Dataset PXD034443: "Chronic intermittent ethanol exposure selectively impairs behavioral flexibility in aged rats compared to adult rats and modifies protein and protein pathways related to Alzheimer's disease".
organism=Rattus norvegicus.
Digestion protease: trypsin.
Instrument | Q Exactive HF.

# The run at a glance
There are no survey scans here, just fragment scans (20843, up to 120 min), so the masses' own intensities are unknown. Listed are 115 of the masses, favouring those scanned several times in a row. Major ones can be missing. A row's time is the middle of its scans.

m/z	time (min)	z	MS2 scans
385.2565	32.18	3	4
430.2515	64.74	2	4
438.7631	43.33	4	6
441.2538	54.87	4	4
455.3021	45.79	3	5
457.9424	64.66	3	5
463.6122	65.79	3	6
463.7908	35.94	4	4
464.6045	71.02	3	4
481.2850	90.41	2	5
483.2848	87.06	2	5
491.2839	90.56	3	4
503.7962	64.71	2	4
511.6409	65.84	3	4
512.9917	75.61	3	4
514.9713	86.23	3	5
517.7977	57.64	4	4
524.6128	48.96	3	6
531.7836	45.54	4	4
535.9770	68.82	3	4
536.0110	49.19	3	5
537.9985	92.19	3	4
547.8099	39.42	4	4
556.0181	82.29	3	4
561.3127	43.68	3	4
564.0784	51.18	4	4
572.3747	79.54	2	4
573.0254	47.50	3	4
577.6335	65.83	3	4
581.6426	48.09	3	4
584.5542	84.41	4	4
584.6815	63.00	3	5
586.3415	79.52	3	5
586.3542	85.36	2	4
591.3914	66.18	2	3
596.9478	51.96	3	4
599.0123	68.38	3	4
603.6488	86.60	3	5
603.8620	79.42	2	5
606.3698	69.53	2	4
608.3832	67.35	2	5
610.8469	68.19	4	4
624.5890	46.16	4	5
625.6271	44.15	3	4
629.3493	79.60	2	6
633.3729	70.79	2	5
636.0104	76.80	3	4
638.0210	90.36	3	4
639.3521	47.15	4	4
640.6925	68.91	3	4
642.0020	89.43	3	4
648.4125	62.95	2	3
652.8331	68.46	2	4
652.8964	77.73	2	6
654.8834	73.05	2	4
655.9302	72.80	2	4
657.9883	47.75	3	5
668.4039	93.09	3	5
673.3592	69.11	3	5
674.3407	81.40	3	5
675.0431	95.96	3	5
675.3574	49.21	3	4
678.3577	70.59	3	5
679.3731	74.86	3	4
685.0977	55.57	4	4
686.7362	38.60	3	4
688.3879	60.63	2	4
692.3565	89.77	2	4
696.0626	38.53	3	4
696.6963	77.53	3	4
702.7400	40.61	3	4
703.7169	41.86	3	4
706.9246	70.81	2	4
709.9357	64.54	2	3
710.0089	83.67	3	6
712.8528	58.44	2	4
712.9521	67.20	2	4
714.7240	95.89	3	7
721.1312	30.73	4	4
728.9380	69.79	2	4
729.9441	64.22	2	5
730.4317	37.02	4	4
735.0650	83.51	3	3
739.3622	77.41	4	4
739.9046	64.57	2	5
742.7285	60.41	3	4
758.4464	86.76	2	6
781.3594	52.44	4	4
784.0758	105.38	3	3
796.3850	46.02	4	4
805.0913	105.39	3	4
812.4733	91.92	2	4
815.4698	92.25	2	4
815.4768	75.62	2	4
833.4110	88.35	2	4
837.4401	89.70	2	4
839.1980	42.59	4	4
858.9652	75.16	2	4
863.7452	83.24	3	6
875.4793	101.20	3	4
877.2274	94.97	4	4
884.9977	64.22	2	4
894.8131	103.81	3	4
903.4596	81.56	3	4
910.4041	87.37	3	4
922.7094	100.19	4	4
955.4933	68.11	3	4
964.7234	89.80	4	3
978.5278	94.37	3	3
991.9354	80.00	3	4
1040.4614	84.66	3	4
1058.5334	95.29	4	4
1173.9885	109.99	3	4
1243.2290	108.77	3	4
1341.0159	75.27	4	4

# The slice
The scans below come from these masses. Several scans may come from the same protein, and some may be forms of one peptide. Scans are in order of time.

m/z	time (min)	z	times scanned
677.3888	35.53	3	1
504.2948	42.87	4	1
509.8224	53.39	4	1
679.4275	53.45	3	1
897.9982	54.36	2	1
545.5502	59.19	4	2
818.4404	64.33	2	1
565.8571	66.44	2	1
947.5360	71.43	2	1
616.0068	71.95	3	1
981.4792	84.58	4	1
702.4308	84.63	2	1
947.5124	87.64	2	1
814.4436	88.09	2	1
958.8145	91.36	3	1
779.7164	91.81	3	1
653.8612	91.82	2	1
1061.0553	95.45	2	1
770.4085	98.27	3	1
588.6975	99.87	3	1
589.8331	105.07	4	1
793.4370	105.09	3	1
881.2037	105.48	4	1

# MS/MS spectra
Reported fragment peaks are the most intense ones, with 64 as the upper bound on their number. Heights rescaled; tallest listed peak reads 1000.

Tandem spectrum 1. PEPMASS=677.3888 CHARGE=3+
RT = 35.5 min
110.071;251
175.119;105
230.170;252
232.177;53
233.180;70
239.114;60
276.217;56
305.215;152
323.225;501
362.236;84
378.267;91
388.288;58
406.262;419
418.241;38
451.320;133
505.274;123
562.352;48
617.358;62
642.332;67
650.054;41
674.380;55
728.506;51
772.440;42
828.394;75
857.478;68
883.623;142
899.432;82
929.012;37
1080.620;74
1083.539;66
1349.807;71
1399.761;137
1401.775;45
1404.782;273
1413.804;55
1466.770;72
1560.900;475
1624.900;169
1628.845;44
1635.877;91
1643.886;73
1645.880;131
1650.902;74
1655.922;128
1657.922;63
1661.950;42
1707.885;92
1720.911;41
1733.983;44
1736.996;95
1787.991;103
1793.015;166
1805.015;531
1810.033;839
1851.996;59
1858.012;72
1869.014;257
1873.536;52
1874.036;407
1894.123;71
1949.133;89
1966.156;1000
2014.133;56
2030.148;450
Call: [TMTpro]-TPNGPNM[Oxidation]DK[TMTpro]K[TMTpro] - 90%
From: Heat shock protein 105 kDa (Hsph1, Q66HA8)
What each peak is:
451.320: y1
883.623: y2
1413.804: y7
1624.900: y9
406.262: b1
617.358: b3
674.380: b4
1349.807: y7-CH4SO
1560.900: y9-CH4SO
1083.539: b8-CH4SO
378.267: a1
2030.148: parent
305.215: whole tag

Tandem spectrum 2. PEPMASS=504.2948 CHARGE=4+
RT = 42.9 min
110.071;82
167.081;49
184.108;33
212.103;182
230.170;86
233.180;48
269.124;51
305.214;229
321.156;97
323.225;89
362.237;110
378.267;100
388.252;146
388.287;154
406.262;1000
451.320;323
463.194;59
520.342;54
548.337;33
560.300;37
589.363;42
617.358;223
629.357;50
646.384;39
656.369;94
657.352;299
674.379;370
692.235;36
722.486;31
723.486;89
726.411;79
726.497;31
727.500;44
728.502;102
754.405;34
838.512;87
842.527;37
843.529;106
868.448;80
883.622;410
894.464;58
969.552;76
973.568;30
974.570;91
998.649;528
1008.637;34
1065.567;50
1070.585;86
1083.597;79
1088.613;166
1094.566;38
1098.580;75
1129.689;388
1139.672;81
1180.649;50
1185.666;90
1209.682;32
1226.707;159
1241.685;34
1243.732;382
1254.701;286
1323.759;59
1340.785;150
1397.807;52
Compared with scan 1, this peptide measures about 15.99 Da lighter. Shared peaks include that scan's b1, b3, b4, y1 and y2. Moved by the same mass: that scan's y7 to 1397.807.
Call: [TMTpro]-TPNGPNMDK[TMTpro]K[TMTpro] - 99%
From: Heat shock protein 105 kDa (Hsph1, Q66HA8)
What each peak is:
451.320: y1
883.622: y2
998.649: y3
1129.689: y4
1243.732: y5
1340.785: y6
1397.807: y7
406.262: b1
617.358: b3
674.379: b4
1226.707: y5-NH3
1323.759: y6-NH3
656.369: b4-H2O
657.352: b4-NH3
754.405: b5-NH3
868.448: b6-NH3
378.267: a1
589.363: a3
646.384: a4
184.108: internal PN-CO
212.103: internal PN
269.124: internal PNG
520.342: internal DK[TMTpro]-CO
548.337: internal DK[TMTpro]
305.214: whole tag

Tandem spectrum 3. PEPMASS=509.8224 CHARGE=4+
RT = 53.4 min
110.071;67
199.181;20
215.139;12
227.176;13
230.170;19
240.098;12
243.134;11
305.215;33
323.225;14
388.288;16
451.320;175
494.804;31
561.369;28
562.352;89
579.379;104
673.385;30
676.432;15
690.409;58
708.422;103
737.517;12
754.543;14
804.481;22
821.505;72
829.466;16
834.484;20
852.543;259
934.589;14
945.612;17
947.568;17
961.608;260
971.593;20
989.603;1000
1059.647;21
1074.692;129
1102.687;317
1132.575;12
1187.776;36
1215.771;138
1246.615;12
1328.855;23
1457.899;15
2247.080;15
Call: [TMTpro]-K[TMTpro]DHLLLEQK[TMTpro] - 99%
From: Hamartin (Tsc1, Q9Z136)
What each peak is:
451.320: y1
579.379: y2
708.422: y3
821.505: y4
934.589: y5
737.517: b1
852.543: b2
989.603: b3
1102.687: b4
1215.771: b5
1328.855: b6
1457.899: b7
561.369: y2-H2O
562.352: y2-NH3
690.409: y3-H2O
804.481: y4-NH3
971.593: b3-H2O
961.608: a3
1074.692: a4
1187.776: a5
199.181: internal LL-CO
215.139: internal LE-CO
227.176: internal LL
243.134: internal LE
110.071: Imm-H
305.215: whole tag

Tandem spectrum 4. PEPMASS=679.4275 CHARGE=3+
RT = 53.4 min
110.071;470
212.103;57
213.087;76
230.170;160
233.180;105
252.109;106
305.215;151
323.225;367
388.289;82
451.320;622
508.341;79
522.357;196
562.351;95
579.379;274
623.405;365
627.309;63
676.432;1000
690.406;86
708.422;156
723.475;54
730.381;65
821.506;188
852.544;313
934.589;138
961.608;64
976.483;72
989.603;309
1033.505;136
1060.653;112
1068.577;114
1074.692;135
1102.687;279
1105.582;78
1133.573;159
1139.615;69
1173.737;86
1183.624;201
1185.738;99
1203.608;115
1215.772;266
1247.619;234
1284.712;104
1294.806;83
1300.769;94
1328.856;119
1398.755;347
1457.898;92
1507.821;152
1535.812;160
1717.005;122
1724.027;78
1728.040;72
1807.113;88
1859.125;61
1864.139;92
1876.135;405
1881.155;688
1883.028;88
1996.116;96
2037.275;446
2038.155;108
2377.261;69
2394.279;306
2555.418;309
The same neutral mass as scan 3, at another charge and at about the same time. Shared peaks include that scan's b5, b6, b7, y1, y2, y3, y4 and y5.
Call: [TMTpro]-K[TMTpro]DHLLLEQK[TMTpro] - 99%
From: Hamartin (Tsc1, Q9Z136)
What each peak is:
451.320: y1
579.379: y2
708.422: y3
821.506: y4
934.589: y5
852.544: b2
989.603: b3
1102.687: b4
1215.772: b5
1328.856: b6
1457.898: b7
562.351: y2-NH3
690.406: y3-H2O
961.608: a3
1074.692: a4
110.071: Imm-H
305.215: whole tag

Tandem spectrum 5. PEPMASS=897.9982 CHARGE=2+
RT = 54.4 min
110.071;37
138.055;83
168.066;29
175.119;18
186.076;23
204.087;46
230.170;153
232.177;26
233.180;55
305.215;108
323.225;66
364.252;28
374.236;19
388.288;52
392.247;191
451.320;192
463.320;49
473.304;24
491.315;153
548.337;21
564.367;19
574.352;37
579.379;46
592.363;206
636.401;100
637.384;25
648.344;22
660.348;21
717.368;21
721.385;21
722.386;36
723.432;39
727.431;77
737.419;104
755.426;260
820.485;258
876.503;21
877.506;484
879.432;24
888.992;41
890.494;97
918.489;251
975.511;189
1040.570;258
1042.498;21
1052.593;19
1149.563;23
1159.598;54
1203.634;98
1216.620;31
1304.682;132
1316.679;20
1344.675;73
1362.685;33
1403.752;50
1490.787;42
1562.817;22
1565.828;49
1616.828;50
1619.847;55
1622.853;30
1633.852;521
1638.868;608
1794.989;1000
Call: [TMTpro]-SVTYYGPSGQK[TMTpro] - 99%
From: CD166 antigen (Alcam, O35112)
What each peak is:
451.320: y1
579.379: y2
636.401: y3
723.432: y4
820.485: y5
877.506: y6
1040.570: y7
1203.634: y8
1304.682: y9
1403.752: y10
392.247: b1
491.315: b2
592.363: b3
755.426: b4
918.489: b5
975.511: b6
1159.598: b8
1216.620: b9
1344.675: b10
473.304: b2-H2O
574.352: b3-H2O
737.419: b4-H2O
364.252: a1
463.320: a2
564.367: a3
727.431: a4
890.494: a5
1316.679: a10
888.992: parent-H2O++
1794.989: parent
305.215: whole tag

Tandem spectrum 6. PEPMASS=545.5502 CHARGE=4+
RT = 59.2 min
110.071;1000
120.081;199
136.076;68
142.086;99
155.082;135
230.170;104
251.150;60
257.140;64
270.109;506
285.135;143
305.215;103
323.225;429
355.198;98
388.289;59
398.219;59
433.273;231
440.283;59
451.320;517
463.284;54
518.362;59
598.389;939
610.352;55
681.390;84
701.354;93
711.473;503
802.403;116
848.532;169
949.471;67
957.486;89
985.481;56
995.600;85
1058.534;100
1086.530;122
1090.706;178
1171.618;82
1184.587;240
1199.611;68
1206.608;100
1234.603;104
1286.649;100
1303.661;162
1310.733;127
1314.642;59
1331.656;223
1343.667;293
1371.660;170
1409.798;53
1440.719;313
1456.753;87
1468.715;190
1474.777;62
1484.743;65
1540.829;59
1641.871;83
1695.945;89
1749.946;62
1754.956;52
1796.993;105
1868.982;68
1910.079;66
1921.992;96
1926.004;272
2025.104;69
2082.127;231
Call: [TMTpro]-PGDLTGHSDFHLFK[TMTpro] - 85%
From: Eukaryotic translation initiation factor 4E type 2 (Eif4e2, A0A0U1RRU1)
What each peak is:
451.320: y1
598.389: y2
711.473: y3
848.532: y4
995.600: y5
1184.587: b9
1331.656: b10
1468.715: b11
1474.777: y10-H2O
1303.661: a10
1440.719: a11
398.219: internal FHL
110.071: Imm-H
120.081: Imm-F
305.215: whole tag

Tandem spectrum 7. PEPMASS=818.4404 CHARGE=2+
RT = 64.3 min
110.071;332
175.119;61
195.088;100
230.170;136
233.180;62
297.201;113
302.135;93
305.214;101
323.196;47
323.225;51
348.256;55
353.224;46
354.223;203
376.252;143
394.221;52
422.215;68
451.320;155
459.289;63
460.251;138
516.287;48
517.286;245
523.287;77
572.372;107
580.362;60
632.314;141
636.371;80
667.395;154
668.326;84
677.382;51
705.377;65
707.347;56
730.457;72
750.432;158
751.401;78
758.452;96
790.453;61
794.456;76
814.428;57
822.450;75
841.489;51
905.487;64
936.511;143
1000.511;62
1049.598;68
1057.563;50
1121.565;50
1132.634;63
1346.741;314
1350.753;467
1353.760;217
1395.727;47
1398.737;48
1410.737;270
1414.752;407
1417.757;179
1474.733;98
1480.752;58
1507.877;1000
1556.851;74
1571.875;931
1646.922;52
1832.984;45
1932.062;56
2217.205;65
Call: [TMTpro]-AM[Oxidation]LWM[Oxidation]SEK[TMTpro] - 90%
From: ATP-dependent 6-phosphofructokinase, liver type (Pfkl, P30835)
What each peak is:
451.320: y1
580.362: y2
667.395: y3
814.428: y4
1000.511: y5
376.252: b1
523.287: b2
636.371: b3
822.450: b4
750.432: y4-CH4SO
936.511: y5-CH4SO
1049.598: y6-CH4SO
459.289: b2-CH4SO
572.372: b3-CH4SO
758.452: b4-CH4SO
905.487: b5-CH4SO
1121.565: b7-CH4SO
348.256: a1
794.456: a4
305.214: whole tag

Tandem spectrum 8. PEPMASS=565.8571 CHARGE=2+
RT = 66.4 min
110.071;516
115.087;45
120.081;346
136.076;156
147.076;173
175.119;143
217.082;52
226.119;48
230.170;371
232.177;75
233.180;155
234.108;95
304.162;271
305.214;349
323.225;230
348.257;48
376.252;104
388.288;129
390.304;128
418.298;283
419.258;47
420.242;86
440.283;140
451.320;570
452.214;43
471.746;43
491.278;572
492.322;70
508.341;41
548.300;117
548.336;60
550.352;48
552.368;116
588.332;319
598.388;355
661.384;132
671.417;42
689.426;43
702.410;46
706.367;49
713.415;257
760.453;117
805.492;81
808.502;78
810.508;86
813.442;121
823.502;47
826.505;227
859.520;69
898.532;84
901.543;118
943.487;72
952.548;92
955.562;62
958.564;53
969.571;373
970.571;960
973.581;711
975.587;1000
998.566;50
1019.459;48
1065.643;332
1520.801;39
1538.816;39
Call: unidentified

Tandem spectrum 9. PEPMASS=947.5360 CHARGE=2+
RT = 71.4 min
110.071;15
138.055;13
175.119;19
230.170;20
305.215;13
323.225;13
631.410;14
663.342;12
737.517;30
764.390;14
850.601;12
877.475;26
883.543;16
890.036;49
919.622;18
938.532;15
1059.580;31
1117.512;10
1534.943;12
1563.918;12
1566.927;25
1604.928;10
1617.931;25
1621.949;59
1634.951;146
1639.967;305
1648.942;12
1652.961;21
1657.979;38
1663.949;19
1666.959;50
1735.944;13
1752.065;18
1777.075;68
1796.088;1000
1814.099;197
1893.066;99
Call: [TMTpro]-K[TMTpro]LS[Phospho]LTSSLNSR - 90%
From: Ras-specific guanine nucleotide-releasing factor 2 (Rasgrf2, Q99JE4)
What each peak is:
175.119: y1
663.342: y6
764.390: y7
877.475: y8
737.517: b1
850.601: b2
1059.580: y10-H3PO4
919.622: b3-H3PO4
1534.943: b9-H3PO4
938.532: parent-H2O++
305.215: whole tag

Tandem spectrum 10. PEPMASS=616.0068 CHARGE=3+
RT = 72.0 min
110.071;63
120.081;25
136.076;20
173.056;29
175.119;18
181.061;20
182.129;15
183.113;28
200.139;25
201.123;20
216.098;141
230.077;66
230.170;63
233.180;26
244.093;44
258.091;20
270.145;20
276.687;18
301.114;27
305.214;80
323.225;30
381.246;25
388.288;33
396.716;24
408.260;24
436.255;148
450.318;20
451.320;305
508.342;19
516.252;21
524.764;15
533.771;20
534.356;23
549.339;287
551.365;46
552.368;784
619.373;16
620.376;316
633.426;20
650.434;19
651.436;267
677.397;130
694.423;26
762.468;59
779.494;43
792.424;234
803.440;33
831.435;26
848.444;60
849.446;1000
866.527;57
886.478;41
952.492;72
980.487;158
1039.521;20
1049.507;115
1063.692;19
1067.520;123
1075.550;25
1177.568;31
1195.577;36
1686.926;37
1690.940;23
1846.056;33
Call: [TMTpro]-MLAGDGMSQVTK[TMTpro] - 99%
From: Adhesion G protein-coupled receptor B3 (Adgrb3, D4A831)
What each peak is:
451.320: y1
552.368: y2
276.687: y2++
651.436: y3
779.494: y4
866.527: y5
436.255: b1
549.339: b2
620.376: b3
677.397: b4
792.424: b5
849.446: b6
980.487: b7
1067.520: b8
1195.577: b9
534.356: y2-H2O
633.426: y3-H2O
762.468: y4-NH3
381.246: y4-H2O++
831.435: b6-H2O
1049.507: b8-H2O
1177.568: b9-H2O
408.260: a1
952.492: a7
1039.521: a8
173.056: internal GD
183.113: internal VT-H2O
201.123: internal VT
216.098: internal SQ
230.077: internal GDG
244.093: internal AGD
301.114: internal AGDG
305.214: whole tag

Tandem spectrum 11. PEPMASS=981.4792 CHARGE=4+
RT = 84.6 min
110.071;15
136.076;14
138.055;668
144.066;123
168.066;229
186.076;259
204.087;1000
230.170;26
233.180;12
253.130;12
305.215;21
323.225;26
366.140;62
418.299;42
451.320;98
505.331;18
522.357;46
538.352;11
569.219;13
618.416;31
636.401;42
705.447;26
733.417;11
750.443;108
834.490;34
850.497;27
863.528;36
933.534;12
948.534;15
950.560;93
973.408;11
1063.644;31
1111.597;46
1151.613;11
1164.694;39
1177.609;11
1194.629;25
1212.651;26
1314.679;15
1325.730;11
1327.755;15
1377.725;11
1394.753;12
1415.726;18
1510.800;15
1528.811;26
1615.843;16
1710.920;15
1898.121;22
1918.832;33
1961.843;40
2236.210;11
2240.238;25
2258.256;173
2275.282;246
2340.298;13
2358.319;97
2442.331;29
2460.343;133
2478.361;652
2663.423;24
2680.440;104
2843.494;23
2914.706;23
Call: [TMTpro]-LSLSENYTLSINNAK[TMTpro] carrying about 1648 Da of N-glycan of unsettled composition - 90%
From: CD166 antigen (Alcam, O35112)
What each peak is:
451.320: y1
522.357: y2
636.401: y3
750.443: y4
863.528: y5
950.560: y6
1063.644: y7
1164.694: y8
1327.755: y9
418.299: b1
505.331: b2
618.416: b3
705.447: b4
834.490: b5
948.534: b6
1111.597: b7
1212.651: b8
1325.730: b9
733.417: y4-NH3
933.534: y6-NH3
1194.629: b8-H2O
1394.753: b10-H2O
138.055: oxonium HexNAc fragment
144.066: oxonium HexNAc fragment
168.066: oxonium HexNAc-2H2O
186.076: oxonium HexNAc-H2O
204.087: oxonium HexNAc
366.140: oxonium HexHexNAc
2275.282: Y0
2478.361: Y1
2843.494: Y3
136.076: Imm-Y
305.215: whole tag

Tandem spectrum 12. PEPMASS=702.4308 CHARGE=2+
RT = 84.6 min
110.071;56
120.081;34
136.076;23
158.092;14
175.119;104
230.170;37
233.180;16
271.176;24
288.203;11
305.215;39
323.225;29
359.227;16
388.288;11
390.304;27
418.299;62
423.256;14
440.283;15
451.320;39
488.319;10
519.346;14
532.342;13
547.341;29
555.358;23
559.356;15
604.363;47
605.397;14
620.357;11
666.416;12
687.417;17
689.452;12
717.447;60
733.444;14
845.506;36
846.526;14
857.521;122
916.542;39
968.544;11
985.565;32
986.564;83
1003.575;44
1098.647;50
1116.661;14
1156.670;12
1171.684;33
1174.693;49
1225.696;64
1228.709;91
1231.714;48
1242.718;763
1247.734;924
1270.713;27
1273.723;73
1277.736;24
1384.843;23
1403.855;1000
Call: [TMTpro]-LEGIQASILR - 99%
From: Fibrinogen C domain containing 1 (Fibcd1, D4ADA1)
What each peak is:
175.119: y1
288.203: y2
488.319: y4
559.356: y5
687.417: y6
857.521: y8
986.564: y9
418.299: b1
547.341: b2
604.363: b3
717.447: b4
845.506: b5
916.542: b6
1003.575: b7
1116.661: b8
158.092: y1-NH3
271.176: y2-NH3
968.544: y9-H2O
985.565: b7-H2O
1098.647: b8-H2O
390.304: a1
519.346: a2
689.452: a4
1403.855: parent
305.215: whole tag

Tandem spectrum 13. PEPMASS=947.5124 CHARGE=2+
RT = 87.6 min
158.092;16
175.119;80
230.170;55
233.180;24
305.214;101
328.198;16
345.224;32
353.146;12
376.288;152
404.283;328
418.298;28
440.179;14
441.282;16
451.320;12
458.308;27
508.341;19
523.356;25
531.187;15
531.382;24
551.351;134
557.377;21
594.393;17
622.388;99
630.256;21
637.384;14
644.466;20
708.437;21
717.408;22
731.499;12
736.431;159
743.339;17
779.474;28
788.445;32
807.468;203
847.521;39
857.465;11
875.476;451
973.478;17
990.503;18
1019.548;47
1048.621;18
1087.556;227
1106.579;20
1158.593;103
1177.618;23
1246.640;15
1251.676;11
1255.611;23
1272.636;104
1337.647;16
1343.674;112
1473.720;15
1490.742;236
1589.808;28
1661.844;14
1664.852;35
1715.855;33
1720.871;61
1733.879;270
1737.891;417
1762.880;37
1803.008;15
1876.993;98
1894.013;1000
Call: [TMTpro]-VFANAPDSAC[Carbamidomethyl]VIGLR - 99%
From: ATP-dependent 6-phosphofructokinase, liver type (Pfkl, P30835)
What each peak is:
175.119: y1
345.224: y3
458.308: y4
557.377: y5
717.408: y6
788.445: y7
875.476: y8
990.503: y9
1087.556: y10
1158.593: y11
1272.636: y12
1343.674: y13
1490.742: y14
404.283: b1
551.351: b2
622.388: b3
736.431: b4
807.468: b5
1019.548: b7
1106.579: b8
1177.618: b9
1337.647: b10
158.092: y1-NH3
328.198: y3-NH3
441.282: y4-NH3
857.465: y8-H2O
973.478: y9-NH3
1255.611: y12-NH3
1473.720: y14-NH3
1589.808: b13-NH3
376.288: a1
523.356: a2
594.393: a3
708.437: a4
779.474: a5
1894.013: parent
531.187: internal PDSAC[Carbamidomethyl]
630.256: internal PDSAC[Carbamidomethyl]V
305.214: whole tag

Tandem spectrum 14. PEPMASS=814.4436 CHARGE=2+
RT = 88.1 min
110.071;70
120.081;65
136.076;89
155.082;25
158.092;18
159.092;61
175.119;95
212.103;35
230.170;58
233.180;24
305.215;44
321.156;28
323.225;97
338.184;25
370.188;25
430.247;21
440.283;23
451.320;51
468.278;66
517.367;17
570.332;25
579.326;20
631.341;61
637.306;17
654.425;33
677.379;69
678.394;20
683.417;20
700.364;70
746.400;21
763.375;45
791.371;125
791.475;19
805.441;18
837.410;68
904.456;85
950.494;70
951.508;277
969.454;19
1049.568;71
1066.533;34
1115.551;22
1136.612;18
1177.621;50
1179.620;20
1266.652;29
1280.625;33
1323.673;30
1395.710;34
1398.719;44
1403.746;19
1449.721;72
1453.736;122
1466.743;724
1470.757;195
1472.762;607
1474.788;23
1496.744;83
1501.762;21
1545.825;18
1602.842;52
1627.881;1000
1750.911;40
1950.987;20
Call: [TMTpro]-GSLDC[Carbamidomethyl]LVQIYR - 99%
From: Mitochondrial basic amino acids transporter (Slc25a29, Q5HZE0)
What each peak is:
175.119: y1
338.184: y2
579.326: y4
678.394: y5
791.475: y6
951.508: y7
1066.533: y8
1179.620: y9
1266.652: y10
677.379: b4
837.410: b5
950.494: b6
1049.568: b7
1177.621: b8
158.092: y1-NH3
321.156: y2-NH3
805.441: parent-H2O++
1627.881: parent
136.076: Imm-Y
305.215: whole tag

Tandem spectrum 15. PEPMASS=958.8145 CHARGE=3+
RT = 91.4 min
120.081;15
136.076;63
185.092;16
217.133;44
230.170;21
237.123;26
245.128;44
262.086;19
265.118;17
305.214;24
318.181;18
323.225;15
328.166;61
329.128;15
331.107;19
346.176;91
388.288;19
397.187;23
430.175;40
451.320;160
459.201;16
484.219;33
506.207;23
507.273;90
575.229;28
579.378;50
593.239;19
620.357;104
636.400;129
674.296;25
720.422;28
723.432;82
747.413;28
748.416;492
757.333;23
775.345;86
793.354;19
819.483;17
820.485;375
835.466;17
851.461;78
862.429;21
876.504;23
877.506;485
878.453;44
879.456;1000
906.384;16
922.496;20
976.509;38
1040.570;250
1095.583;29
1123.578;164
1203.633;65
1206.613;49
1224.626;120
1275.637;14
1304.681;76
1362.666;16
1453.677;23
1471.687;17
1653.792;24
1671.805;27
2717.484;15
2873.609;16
Relative to scan 5, the neutral mass is about 1079.44 Da heavier. The peaks in common include that scan's y2, y3, y4, y5, y6, y7, y8 and y9. Moved by the same mass: that scan's b1 to 1471.687 (b10 here), b3 to 1671.805 (b12 here).
Call: [TMTpro]-SDIQMPFTC[Carbamidomethyl]SVTYYGPSGQK[TMTpro] - 99%
From: CD166 antigen (Alcam, O35112)
What each peak is:
451.320: y1
579.378: y2
636.400: y3
723.432: y4
820.485: y5
877.506: y6
1040.570: y7
1203.633: y8
1304.681: y9
507.273: b2
620.357: b3
748.416: b4
879.456: b5
976.509: b6
1123.578: b7
1224.626: b8
1471.687: b10
1671.805: b12
862.429: b5-NH3
1206.613: b8-H2O
1453.677: b10-H2O
1653.792: b12-H2O
720.422: a4
851.461: a5
1095.583: a7
185.092: internal PS
217.133: internal PF-CO
237.123: internal TY-CO
245.128: internal PF
262.086: internal TC[Carbamidomethyl]
265.118: internal TY
328.166: internal PFT-H2O
346.176: internal PFT
506.207: internal PFTC[Carbamidomethyl]
593.239: internal PFTC[Carbamidomethyl]S
120.081: Imm-F
136.076: Imm-Y
305.214: whole tag

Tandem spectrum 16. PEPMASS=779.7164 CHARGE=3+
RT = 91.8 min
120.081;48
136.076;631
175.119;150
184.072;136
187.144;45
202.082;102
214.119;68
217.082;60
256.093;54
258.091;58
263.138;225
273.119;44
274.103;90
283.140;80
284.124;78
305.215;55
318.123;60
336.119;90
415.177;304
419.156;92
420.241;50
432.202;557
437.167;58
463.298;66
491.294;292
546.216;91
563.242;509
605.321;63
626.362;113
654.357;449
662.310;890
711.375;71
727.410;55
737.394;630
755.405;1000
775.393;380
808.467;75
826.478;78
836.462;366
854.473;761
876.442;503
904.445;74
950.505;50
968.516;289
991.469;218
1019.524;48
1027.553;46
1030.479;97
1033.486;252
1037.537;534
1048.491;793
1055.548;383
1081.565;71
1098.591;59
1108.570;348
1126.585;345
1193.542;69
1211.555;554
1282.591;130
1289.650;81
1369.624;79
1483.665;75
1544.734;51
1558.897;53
Call: [TMTpro]-WYTVNSAYGDTIVMPC[Carbamidomethyl]R - 99%
From: CD166 antigen (Alcam, O35112)
What each peak is:
175.119: y1
432.202: y3
563.242: y4
662.310: y5
775.393: y6
876.442: y7
991.469: y8
1048.491: y9
1211.555: y10
1282.591: y11
1369.624: y12
1483.665: y13
491.294: b1
654.357: b2
755.405: b3
854.473: b4
968.516: b5
1055.548: b6
1126.585: b7
1289.650: b8
318.123: y2-NH3
415.177: y3-NH3
546.216: y4-NH3
1030.479: y9-H2O
1193.542: y10-H2O
737.394: b3-H2O
836.462: b4-H2O
950.505: b5-H2O
1037.537: b6-H2O
1108.570: b7-H2O
1544.734: b11-H2O
463.298: a1
626.362: a2
727.410: a3
826.478: a4
1027.553: a6
1098.591: a7
184.072: internal NS-H2O
202.082: internal NS
214.119: internal VN
217.082: internal DT
256.093: internal GDT-H2O
258.091: internal PC[Carbamidomethyl]
273.119: internal NSA
274.103: internal GDT
336.119: internal YGD
437.167: internal YGDT
136.076: Imm-Y
305.215: whole tag

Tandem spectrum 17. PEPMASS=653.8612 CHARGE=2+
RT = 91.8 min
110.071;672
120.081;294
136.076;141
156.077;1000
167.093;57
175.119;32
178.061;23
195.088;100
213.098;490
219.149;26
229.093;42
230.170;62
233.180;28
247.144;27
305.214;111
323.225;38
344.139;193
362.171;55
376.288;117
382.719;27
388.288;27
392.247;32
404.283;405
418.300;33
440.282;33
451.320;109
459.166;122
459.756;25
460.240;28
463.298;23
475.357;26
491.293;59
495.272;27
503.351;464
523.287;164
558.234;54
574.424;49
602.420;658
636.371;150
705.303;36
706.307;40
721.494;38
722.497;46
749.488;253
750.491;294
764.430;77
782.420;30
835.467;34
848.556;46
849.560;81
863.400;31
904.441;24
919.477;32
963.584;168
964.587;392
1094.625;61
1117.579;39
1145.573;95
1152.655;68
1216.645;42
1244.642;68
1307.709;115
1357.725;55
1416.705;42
Call: [TMTpro]-VVVFVDMGH - 99%
From: Heat shock protein 105 kDa (Hsph1, Q66HA8)
What each peak is:
156.077: y1
213.098: y2
344.139: y3
459.166: y4
558.234: y5
705.303: y6
404.283: b1
503.351: b2
602.420: b3
749.488: b4
848.556: b5
963.584: b6
1094.625: b7
195.088: y2-H2O
376.288: a1
475.357: a2
574.424: a3
721.494: a4
219.149: internal VF-CO
247.144: internal VF
362.171: internal FVD
110.071: Imm-H
120.081: Imm-F
305.214: whole tag

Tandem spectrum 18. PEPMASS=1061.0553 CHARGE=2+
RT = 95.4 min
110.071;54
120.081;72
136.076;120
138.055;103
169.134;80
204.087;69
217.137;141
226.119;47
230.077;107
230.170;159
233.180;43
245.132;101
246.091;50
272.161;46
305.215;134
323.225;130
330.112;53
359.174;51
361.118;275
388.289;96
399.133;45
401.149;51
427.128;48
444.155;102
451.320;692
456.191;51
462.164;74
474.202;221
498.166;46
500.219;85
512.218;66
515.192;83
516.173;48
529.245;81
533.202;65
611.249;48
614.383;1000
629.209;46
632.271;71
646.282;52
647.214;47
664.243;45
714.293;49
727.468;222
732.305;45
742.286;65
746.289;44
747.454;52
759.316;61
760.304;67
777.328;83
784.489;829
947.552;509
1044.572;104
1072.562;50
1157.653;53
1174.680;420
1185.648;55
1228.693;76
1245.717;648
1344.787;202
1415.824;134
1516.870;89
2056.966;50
Call: LMNDMTAVALNYGIYK[TMTpro] - 99%
From: Heat shock protein 105 kDa (Hsph1, Q66HA8)
What each peak is:
451.320: y1
614.383: y2
727.468: y3
784.489: y4
947.552: y5
1174.680: y7
1245.717: y8
1344.787: y9
1415.824: y10
1516.870: y11
245.132: b2
359.174: b3
474.202: b4
777.328: b7
1044.572: y6-NH3
1157.653: y7-NH3
1228.693: y8-NH3
456.191: b4-H2O
759.316: b7-H2O
760.304: b7-NH3
217.137: a2
230.077: internal ND
246.091: internal MN
272.161: internal TAV
361.118: internal MND
462.164: internal NDMT
136.076: Imm-Y
305.215: whole tag

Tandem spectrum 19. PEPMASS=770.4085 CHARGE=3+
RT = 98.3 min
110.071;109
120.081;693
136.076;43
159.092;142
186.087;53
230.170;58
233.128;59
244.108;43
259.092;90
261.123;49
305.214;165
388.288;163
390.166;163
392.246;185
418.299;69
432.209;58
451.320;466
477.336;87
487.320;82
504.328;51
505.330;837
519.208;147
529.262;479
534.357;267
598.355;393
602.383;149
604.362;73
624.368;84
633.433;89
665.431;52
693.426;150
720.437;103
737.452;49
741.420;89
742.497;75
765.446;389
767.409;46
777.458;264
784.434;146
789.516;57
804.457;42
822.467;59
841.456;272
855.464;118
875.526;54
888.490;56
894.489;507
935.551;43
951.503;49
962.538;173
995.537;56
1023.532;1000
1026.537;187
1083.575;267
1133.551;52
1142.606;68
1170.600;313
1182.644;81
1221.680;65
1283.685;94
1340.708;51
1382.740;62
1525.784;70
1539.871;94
Call: [TMTpro]-SIPYEEFLGQGWM[Oxidation]K[TMTpro] - 99%
From: Ras-specific guanine nucleotide-releasing factor 2 (Rasgrf2, Q99JE4)
What each peak is:
451.320: y1
598.355: y2
784.434: y3
841.456: y4
1026.537: y6
392.246: b1
505.330: b2
602.383: b3
765.446: b4
894.489: b5
1023.532: b6
1170.600: b7
1283.685: b8
1340.708: b9
1525.784: b11
534.357: y2-CH4SO
720.437: y3-CH4SO
767.409: y3-NH3
777.458: y4-CH4SO
962.538: y6-CH4SO
487.320: b2-H2O
477.336: a2
737.452: a4
995.537: a6
1142.606: a7
186.087: internal GQ
233.128: internal PY-CO
244.108: internal GW
259.092: internal EE
261.123: internal PY
390.166: internal PYE
519.208: internal PYEE
120.081: Imm-F
136.076: Imm-Y
159.092: Imm-W
305.214: whole tag

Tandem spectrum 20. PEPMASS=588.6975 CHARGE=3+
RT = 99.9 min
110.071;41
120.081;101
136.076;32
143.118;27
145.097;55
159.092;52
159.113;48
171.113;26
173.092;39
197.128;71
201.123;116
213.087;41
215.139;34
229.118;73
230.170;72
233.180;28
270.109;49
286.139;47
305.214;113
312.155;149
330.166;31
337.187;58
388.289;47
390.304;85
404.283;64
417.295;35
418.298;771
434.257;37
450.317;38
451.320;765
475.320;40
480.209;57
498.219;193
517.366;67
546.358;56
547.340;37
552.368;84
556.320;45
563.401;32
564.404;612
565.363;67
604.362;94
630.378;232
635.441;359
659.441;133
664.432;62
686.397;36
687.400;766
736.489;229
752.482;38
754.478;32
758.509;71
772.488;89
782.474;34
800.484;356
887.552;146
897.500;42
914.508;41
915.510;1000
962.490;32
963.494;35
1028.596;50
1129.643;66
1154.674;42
Call: [TMTpro]-LPDGLDLTALK[TMTpro] - 99%
From: von Willebrand factor A domain containing 5B2 (Vwa5b2, D4A7U5)
What each peak is:
451.320: y1
564.404: y2
635.441: y3
736.489: y4
418.298: b1
630.378: b3
687.400: b4
800.484: b5
915.510: b6
1028.596: b7
1129.643: b8
782.474: b5-H2O
897.500: b6-H2O
390.304: a1
772.488: a5
143.118: internal GL-CO
145.097: internal TA-CO
171.113: internal GL
173.092: internal TA
197.128: internal LT-H2O
201.123: internal LD-CO
213.087: internal PD
215.139: internal LT
229.118: internal LD
270.109: internal PDG
286.139: internal DGL
312.155: internal DLT-H2O
330.166: internal DLT
498.219: internal PDGLD
305.214: whole tag

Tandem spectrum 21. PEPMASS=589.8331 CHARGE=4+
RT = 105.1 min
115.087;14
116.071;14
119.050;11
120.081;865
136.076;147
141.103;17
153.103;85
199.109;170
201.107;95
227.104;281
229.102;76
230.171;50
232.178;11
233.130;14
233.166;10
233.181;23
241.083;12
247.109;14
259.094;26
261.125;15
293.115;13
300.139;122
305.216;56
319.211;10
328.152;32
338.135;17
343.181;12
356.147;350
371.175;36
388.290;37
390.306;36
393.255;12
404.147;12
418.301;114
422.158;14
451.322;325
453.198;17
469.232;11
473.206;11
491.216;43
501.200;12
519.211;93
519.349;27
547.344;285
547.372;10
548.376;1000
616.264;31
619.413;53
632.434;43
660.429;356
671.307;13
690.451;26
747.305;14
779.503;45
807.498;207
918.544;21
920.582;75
Call: [TMTpro]-LELFLPEEYPMAAPK[TMTpro] - 99%
From: Ubiquitin-conjugating enzyme E2 N (Ube2n, Q9EQX9)
What each peak is:
451.322: y1
548.376: y2
619.413: y3
690.451: y4
918.544: y6
418.301: b1
547.344: b2
660.429: b3
807.498: b4
920.582: b5
390.306: a1
519.349: a2
632.434: a3
779.503: a4
199.109: internal PE-CO
201.107: internal PM-CO
227.104: internal PE
229.102: internal PM
233.130: internal YP-CO
241.083: internal EE-H2O
259.094: internal EE
261.125: internal YP
293.115: internal EY
300.139: internal PMA
338.135: internal PEE-H2O
356.147: internal PEE
371.175: internal PMAA
404.147: internal EEY-H2O
422.158: internal EEY
469.232: internal LPEE
519.211: internal PEEY
616.264: internal PEEYP
747.305: internal PEEYPM
120.081: Imm-F
136.076: Imm-Y
305.216: whole tag

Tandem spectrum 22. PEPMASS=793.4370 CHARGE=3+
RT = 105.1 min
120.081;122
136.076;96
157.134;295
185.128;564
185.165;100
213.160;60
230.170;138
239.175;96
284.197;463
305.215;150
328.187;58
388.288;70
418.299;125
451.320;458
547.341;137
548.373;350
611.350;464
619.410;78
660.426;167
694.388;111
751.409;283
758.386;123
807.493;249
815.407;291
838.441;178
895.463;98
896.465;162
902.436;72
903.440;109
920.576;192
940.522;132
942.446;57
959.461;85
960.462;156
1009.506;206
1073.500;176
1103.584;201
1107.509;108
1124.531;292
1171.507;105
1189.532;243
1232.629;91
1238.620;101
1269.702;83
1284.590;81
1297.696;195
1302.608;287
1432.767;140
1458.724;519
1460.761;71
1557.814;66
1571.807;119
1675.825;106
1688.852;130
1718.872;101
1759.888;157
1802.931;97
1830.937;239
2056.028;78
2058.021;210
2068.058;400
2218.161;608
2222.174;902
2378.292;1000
Relative to scan 21, this peptide measures about 21.99 Da heavier. Shared peaks include that scan's b1, b2, b3, b4, b5, y1, y2 and y3.
Call: [TMTpro]-LELFLPEEYPMAAPK[TMTpro] plus a sodium ion in place of a proton (+21.982 Da), site not determined - 90%
From: Ubiquitin-conjugating enzyme E2 N (Ube2n, Q9EQX9)
What each peak is:
451.320: y1
548.373: y2
619.410: y3
1458.724: y10
1571.807: y11
1718.872: y12
418.299: b1
547.341: b2
660.426: b3
807.493: b4
920.576: b5
1297.696: b8
1460.761: b9
1557.814: b10
1688.852: b11
1759.888: b12
1830.937: b13
1269.702: a8
1432.767: a9
1802.931: a13
2378.292: parent
120.081: Imm-F
136.076: Imm-Y
305.215: whole tag

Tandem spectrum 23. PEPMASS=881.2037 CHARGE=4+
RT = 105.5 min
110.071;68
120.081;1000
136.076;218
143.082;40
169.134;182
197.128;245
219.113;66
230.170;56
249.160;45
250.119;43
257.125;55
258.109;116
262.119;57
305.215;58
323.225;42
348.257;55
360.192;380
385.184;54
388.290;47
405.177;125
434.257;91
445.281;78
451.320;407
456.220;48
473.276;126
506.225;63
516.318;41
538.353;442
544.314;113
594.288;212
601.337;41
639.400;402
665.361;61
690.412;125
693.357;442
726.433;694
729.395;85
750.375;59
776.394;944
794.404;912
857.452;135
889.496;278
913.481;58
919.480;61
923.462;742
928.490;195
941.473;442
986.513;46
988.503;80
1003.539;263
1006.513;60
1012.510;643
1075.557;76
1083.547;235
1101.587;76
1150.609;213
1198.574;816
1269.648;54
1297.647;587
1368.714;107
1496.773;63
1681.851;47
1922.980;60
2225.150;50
Call: [TMTpro]-EC[Carbamidomethyl]VTFAADVPVYIAGQQAFFNYSTSK[TMTpro] - 99%
From: Heterogeneous nuclear ribonucleoprotein L-like (Hnrnpll, A0ABK0M262)
What each peak is:
451.320: y1
538.353: y2
639.400: y3
726.433: y4
889.496: y5
1003.539: y6
1150.609: y7
1368.714: y9
1496.773: y10
1681.851: y12
434.257: b1
594.288: b2
693.357: b3
794.404: b4
941.473: b5
1012.510: b6
1083.547: b7
1198.574: b8
1297.647: b9
986.513: y6-NH3
1006.513: y15-NH3++
776.394: b4-H2O
923.462: b5-H2O
665.361: a3
913.481: a5
1269.648: a9
143.082: internal AA
169.134: internal VP-CO
197.128: internal VP
219.113: internal FA
257.125: internal QQ
258.109: internal AAD
262.119: internal FN
360.192: internal PVY
385.184: internal AGQQ
405.177: internal FAAD
473.276: internal PVYI
544.314: internal PVYIA
601.337: internal PVYIAG
120.081: Imm-F
136.076: Imm-Y
305.215: whole tag

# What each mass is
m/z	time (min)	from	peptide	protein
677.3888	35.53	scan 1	[TMTpro]-TPNGPNM[Oxidation]DK[TMTpro]K[TMTpro]	Hsph1
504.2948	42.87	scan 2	[TMTpro]-TPNGPNMDK[TMTpro]K[TMTpro]	Hsph1
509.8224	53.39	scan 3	[TMTpro]-K[TMTpro]DHLLLEQK[TMTpro]	Tsc1
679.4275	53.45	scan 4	[TMTpro]-K[TMTpro]DHLLLEQK[TMTpro]	Tsc1
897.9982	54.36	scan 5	[TMTpro]-SVTYYGPSGQK[TMTpro]	Alcam
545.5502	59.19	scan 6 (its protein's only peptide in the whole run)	[TMTpro]-PGDLTGHSDFHLFK[TMTpro]	Eif4e2 (rests on one peptide)
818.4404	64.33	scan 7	[TMTpro]-AM[Oxidation]LWM[Oxidation]SEK[TMTpro]	Pfkl
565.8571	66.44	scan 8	unknown	-
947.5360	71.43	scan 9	[TMTpro]-K[TMTpro]LS[Phospho]LTSSLNSR	Rasgrf2
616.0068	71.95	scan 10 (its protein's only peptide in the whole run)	[TMTpro]-MLAGDGMSQVTK[TMTpro]	Adgrb3 (rests on one peptide)
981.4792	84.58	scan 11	[TMTpro]-LSLSENYTLSINNAK[TMTpro] plus an N-glycan near 1648 Da; its composition is open	Alcam
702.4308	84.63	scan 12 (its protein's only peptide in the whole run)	[TMTpro]-LEGIQASILR	Fibcd1 (rests on one peptide)
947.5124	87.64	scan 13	[TMTpro]-VFANAPDSAC[Carbamidomethyl]VIGLR	Pfkl
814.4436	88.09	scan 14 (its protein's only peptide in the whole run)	[TMTpro]-GSLDC[Carbamidomethyl]LVQIYR	Slc25a29 (rests on one peptide)
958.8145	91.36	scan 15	[TMTpro]-SDIQMPFTC[Carbamidomethyl]SVTYYGPSGQK[TMTpro]	Alcam
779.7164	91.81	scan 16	[TMTpro]-WYTVNSAYGDTIVMPC[Carbamidomethyl]R	Alcam
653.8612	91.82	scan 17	[TMTpro]-VVVFVDMGH	Hsph1
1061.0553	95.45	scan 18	LMNDMTAVALNYGIYK[TMTpro]	Hsph1
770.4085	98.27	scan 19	[TMTpro]-SIPYEEFLGQGWM[Oxidation]K[TMTpro]	Rasgrf2
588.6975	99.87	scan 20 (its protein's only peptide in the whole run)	[TMTpro]-LPDGLDLTALK[TMTpro]	Vwa5b2 (rests on one peptide)
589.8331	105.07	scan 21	[TMTpro]-LELFLPEEYPMAAPK[TMTpro]	Ube2n
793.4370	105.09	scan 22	[TMTpro]-LELFLPEEYPMAAPK[TMTpro] + a sodium ion in place of a proton (+21.982 Da) (site open)	Ube2n
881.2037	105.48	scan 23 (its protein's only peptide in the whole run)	[TMTpro]-EC[Carbamidomethyl]VTFAADVPVYIAGQQAFFNYSTSK[TMTpro]	Hnrnpll (rests on one peptide)

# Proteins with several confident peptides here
- Scans 1, 2, 17 and 18: 3 peptides of Heat shock protein 105 kDa (Hsph1, Q66HA8). These scans cover residues 170-185, 197-205 and 816-825 of its 858 residues.
- Scans 5, 11, 15 and 16: 4 peptides of CD166 antigen (Alcam, O35112). These scans cover residues 28-44, 90-104 and 212-231 of its 583 residues.
- Scans 7 and 13: 2 peptides of ATP-dependent 6-phosphofructokinase, liver type (Pfkl, P30835). These scans cover residues 682-689 and 699-713 of its 780 residues.
- Scans 9 and 19: 2 peptides of Ras-specific guanine nucleotide-releasing factor 2 (Rasgrf2, Q99JE4). These scans cover residues 743-753 and 973-986 of its 1190 residues.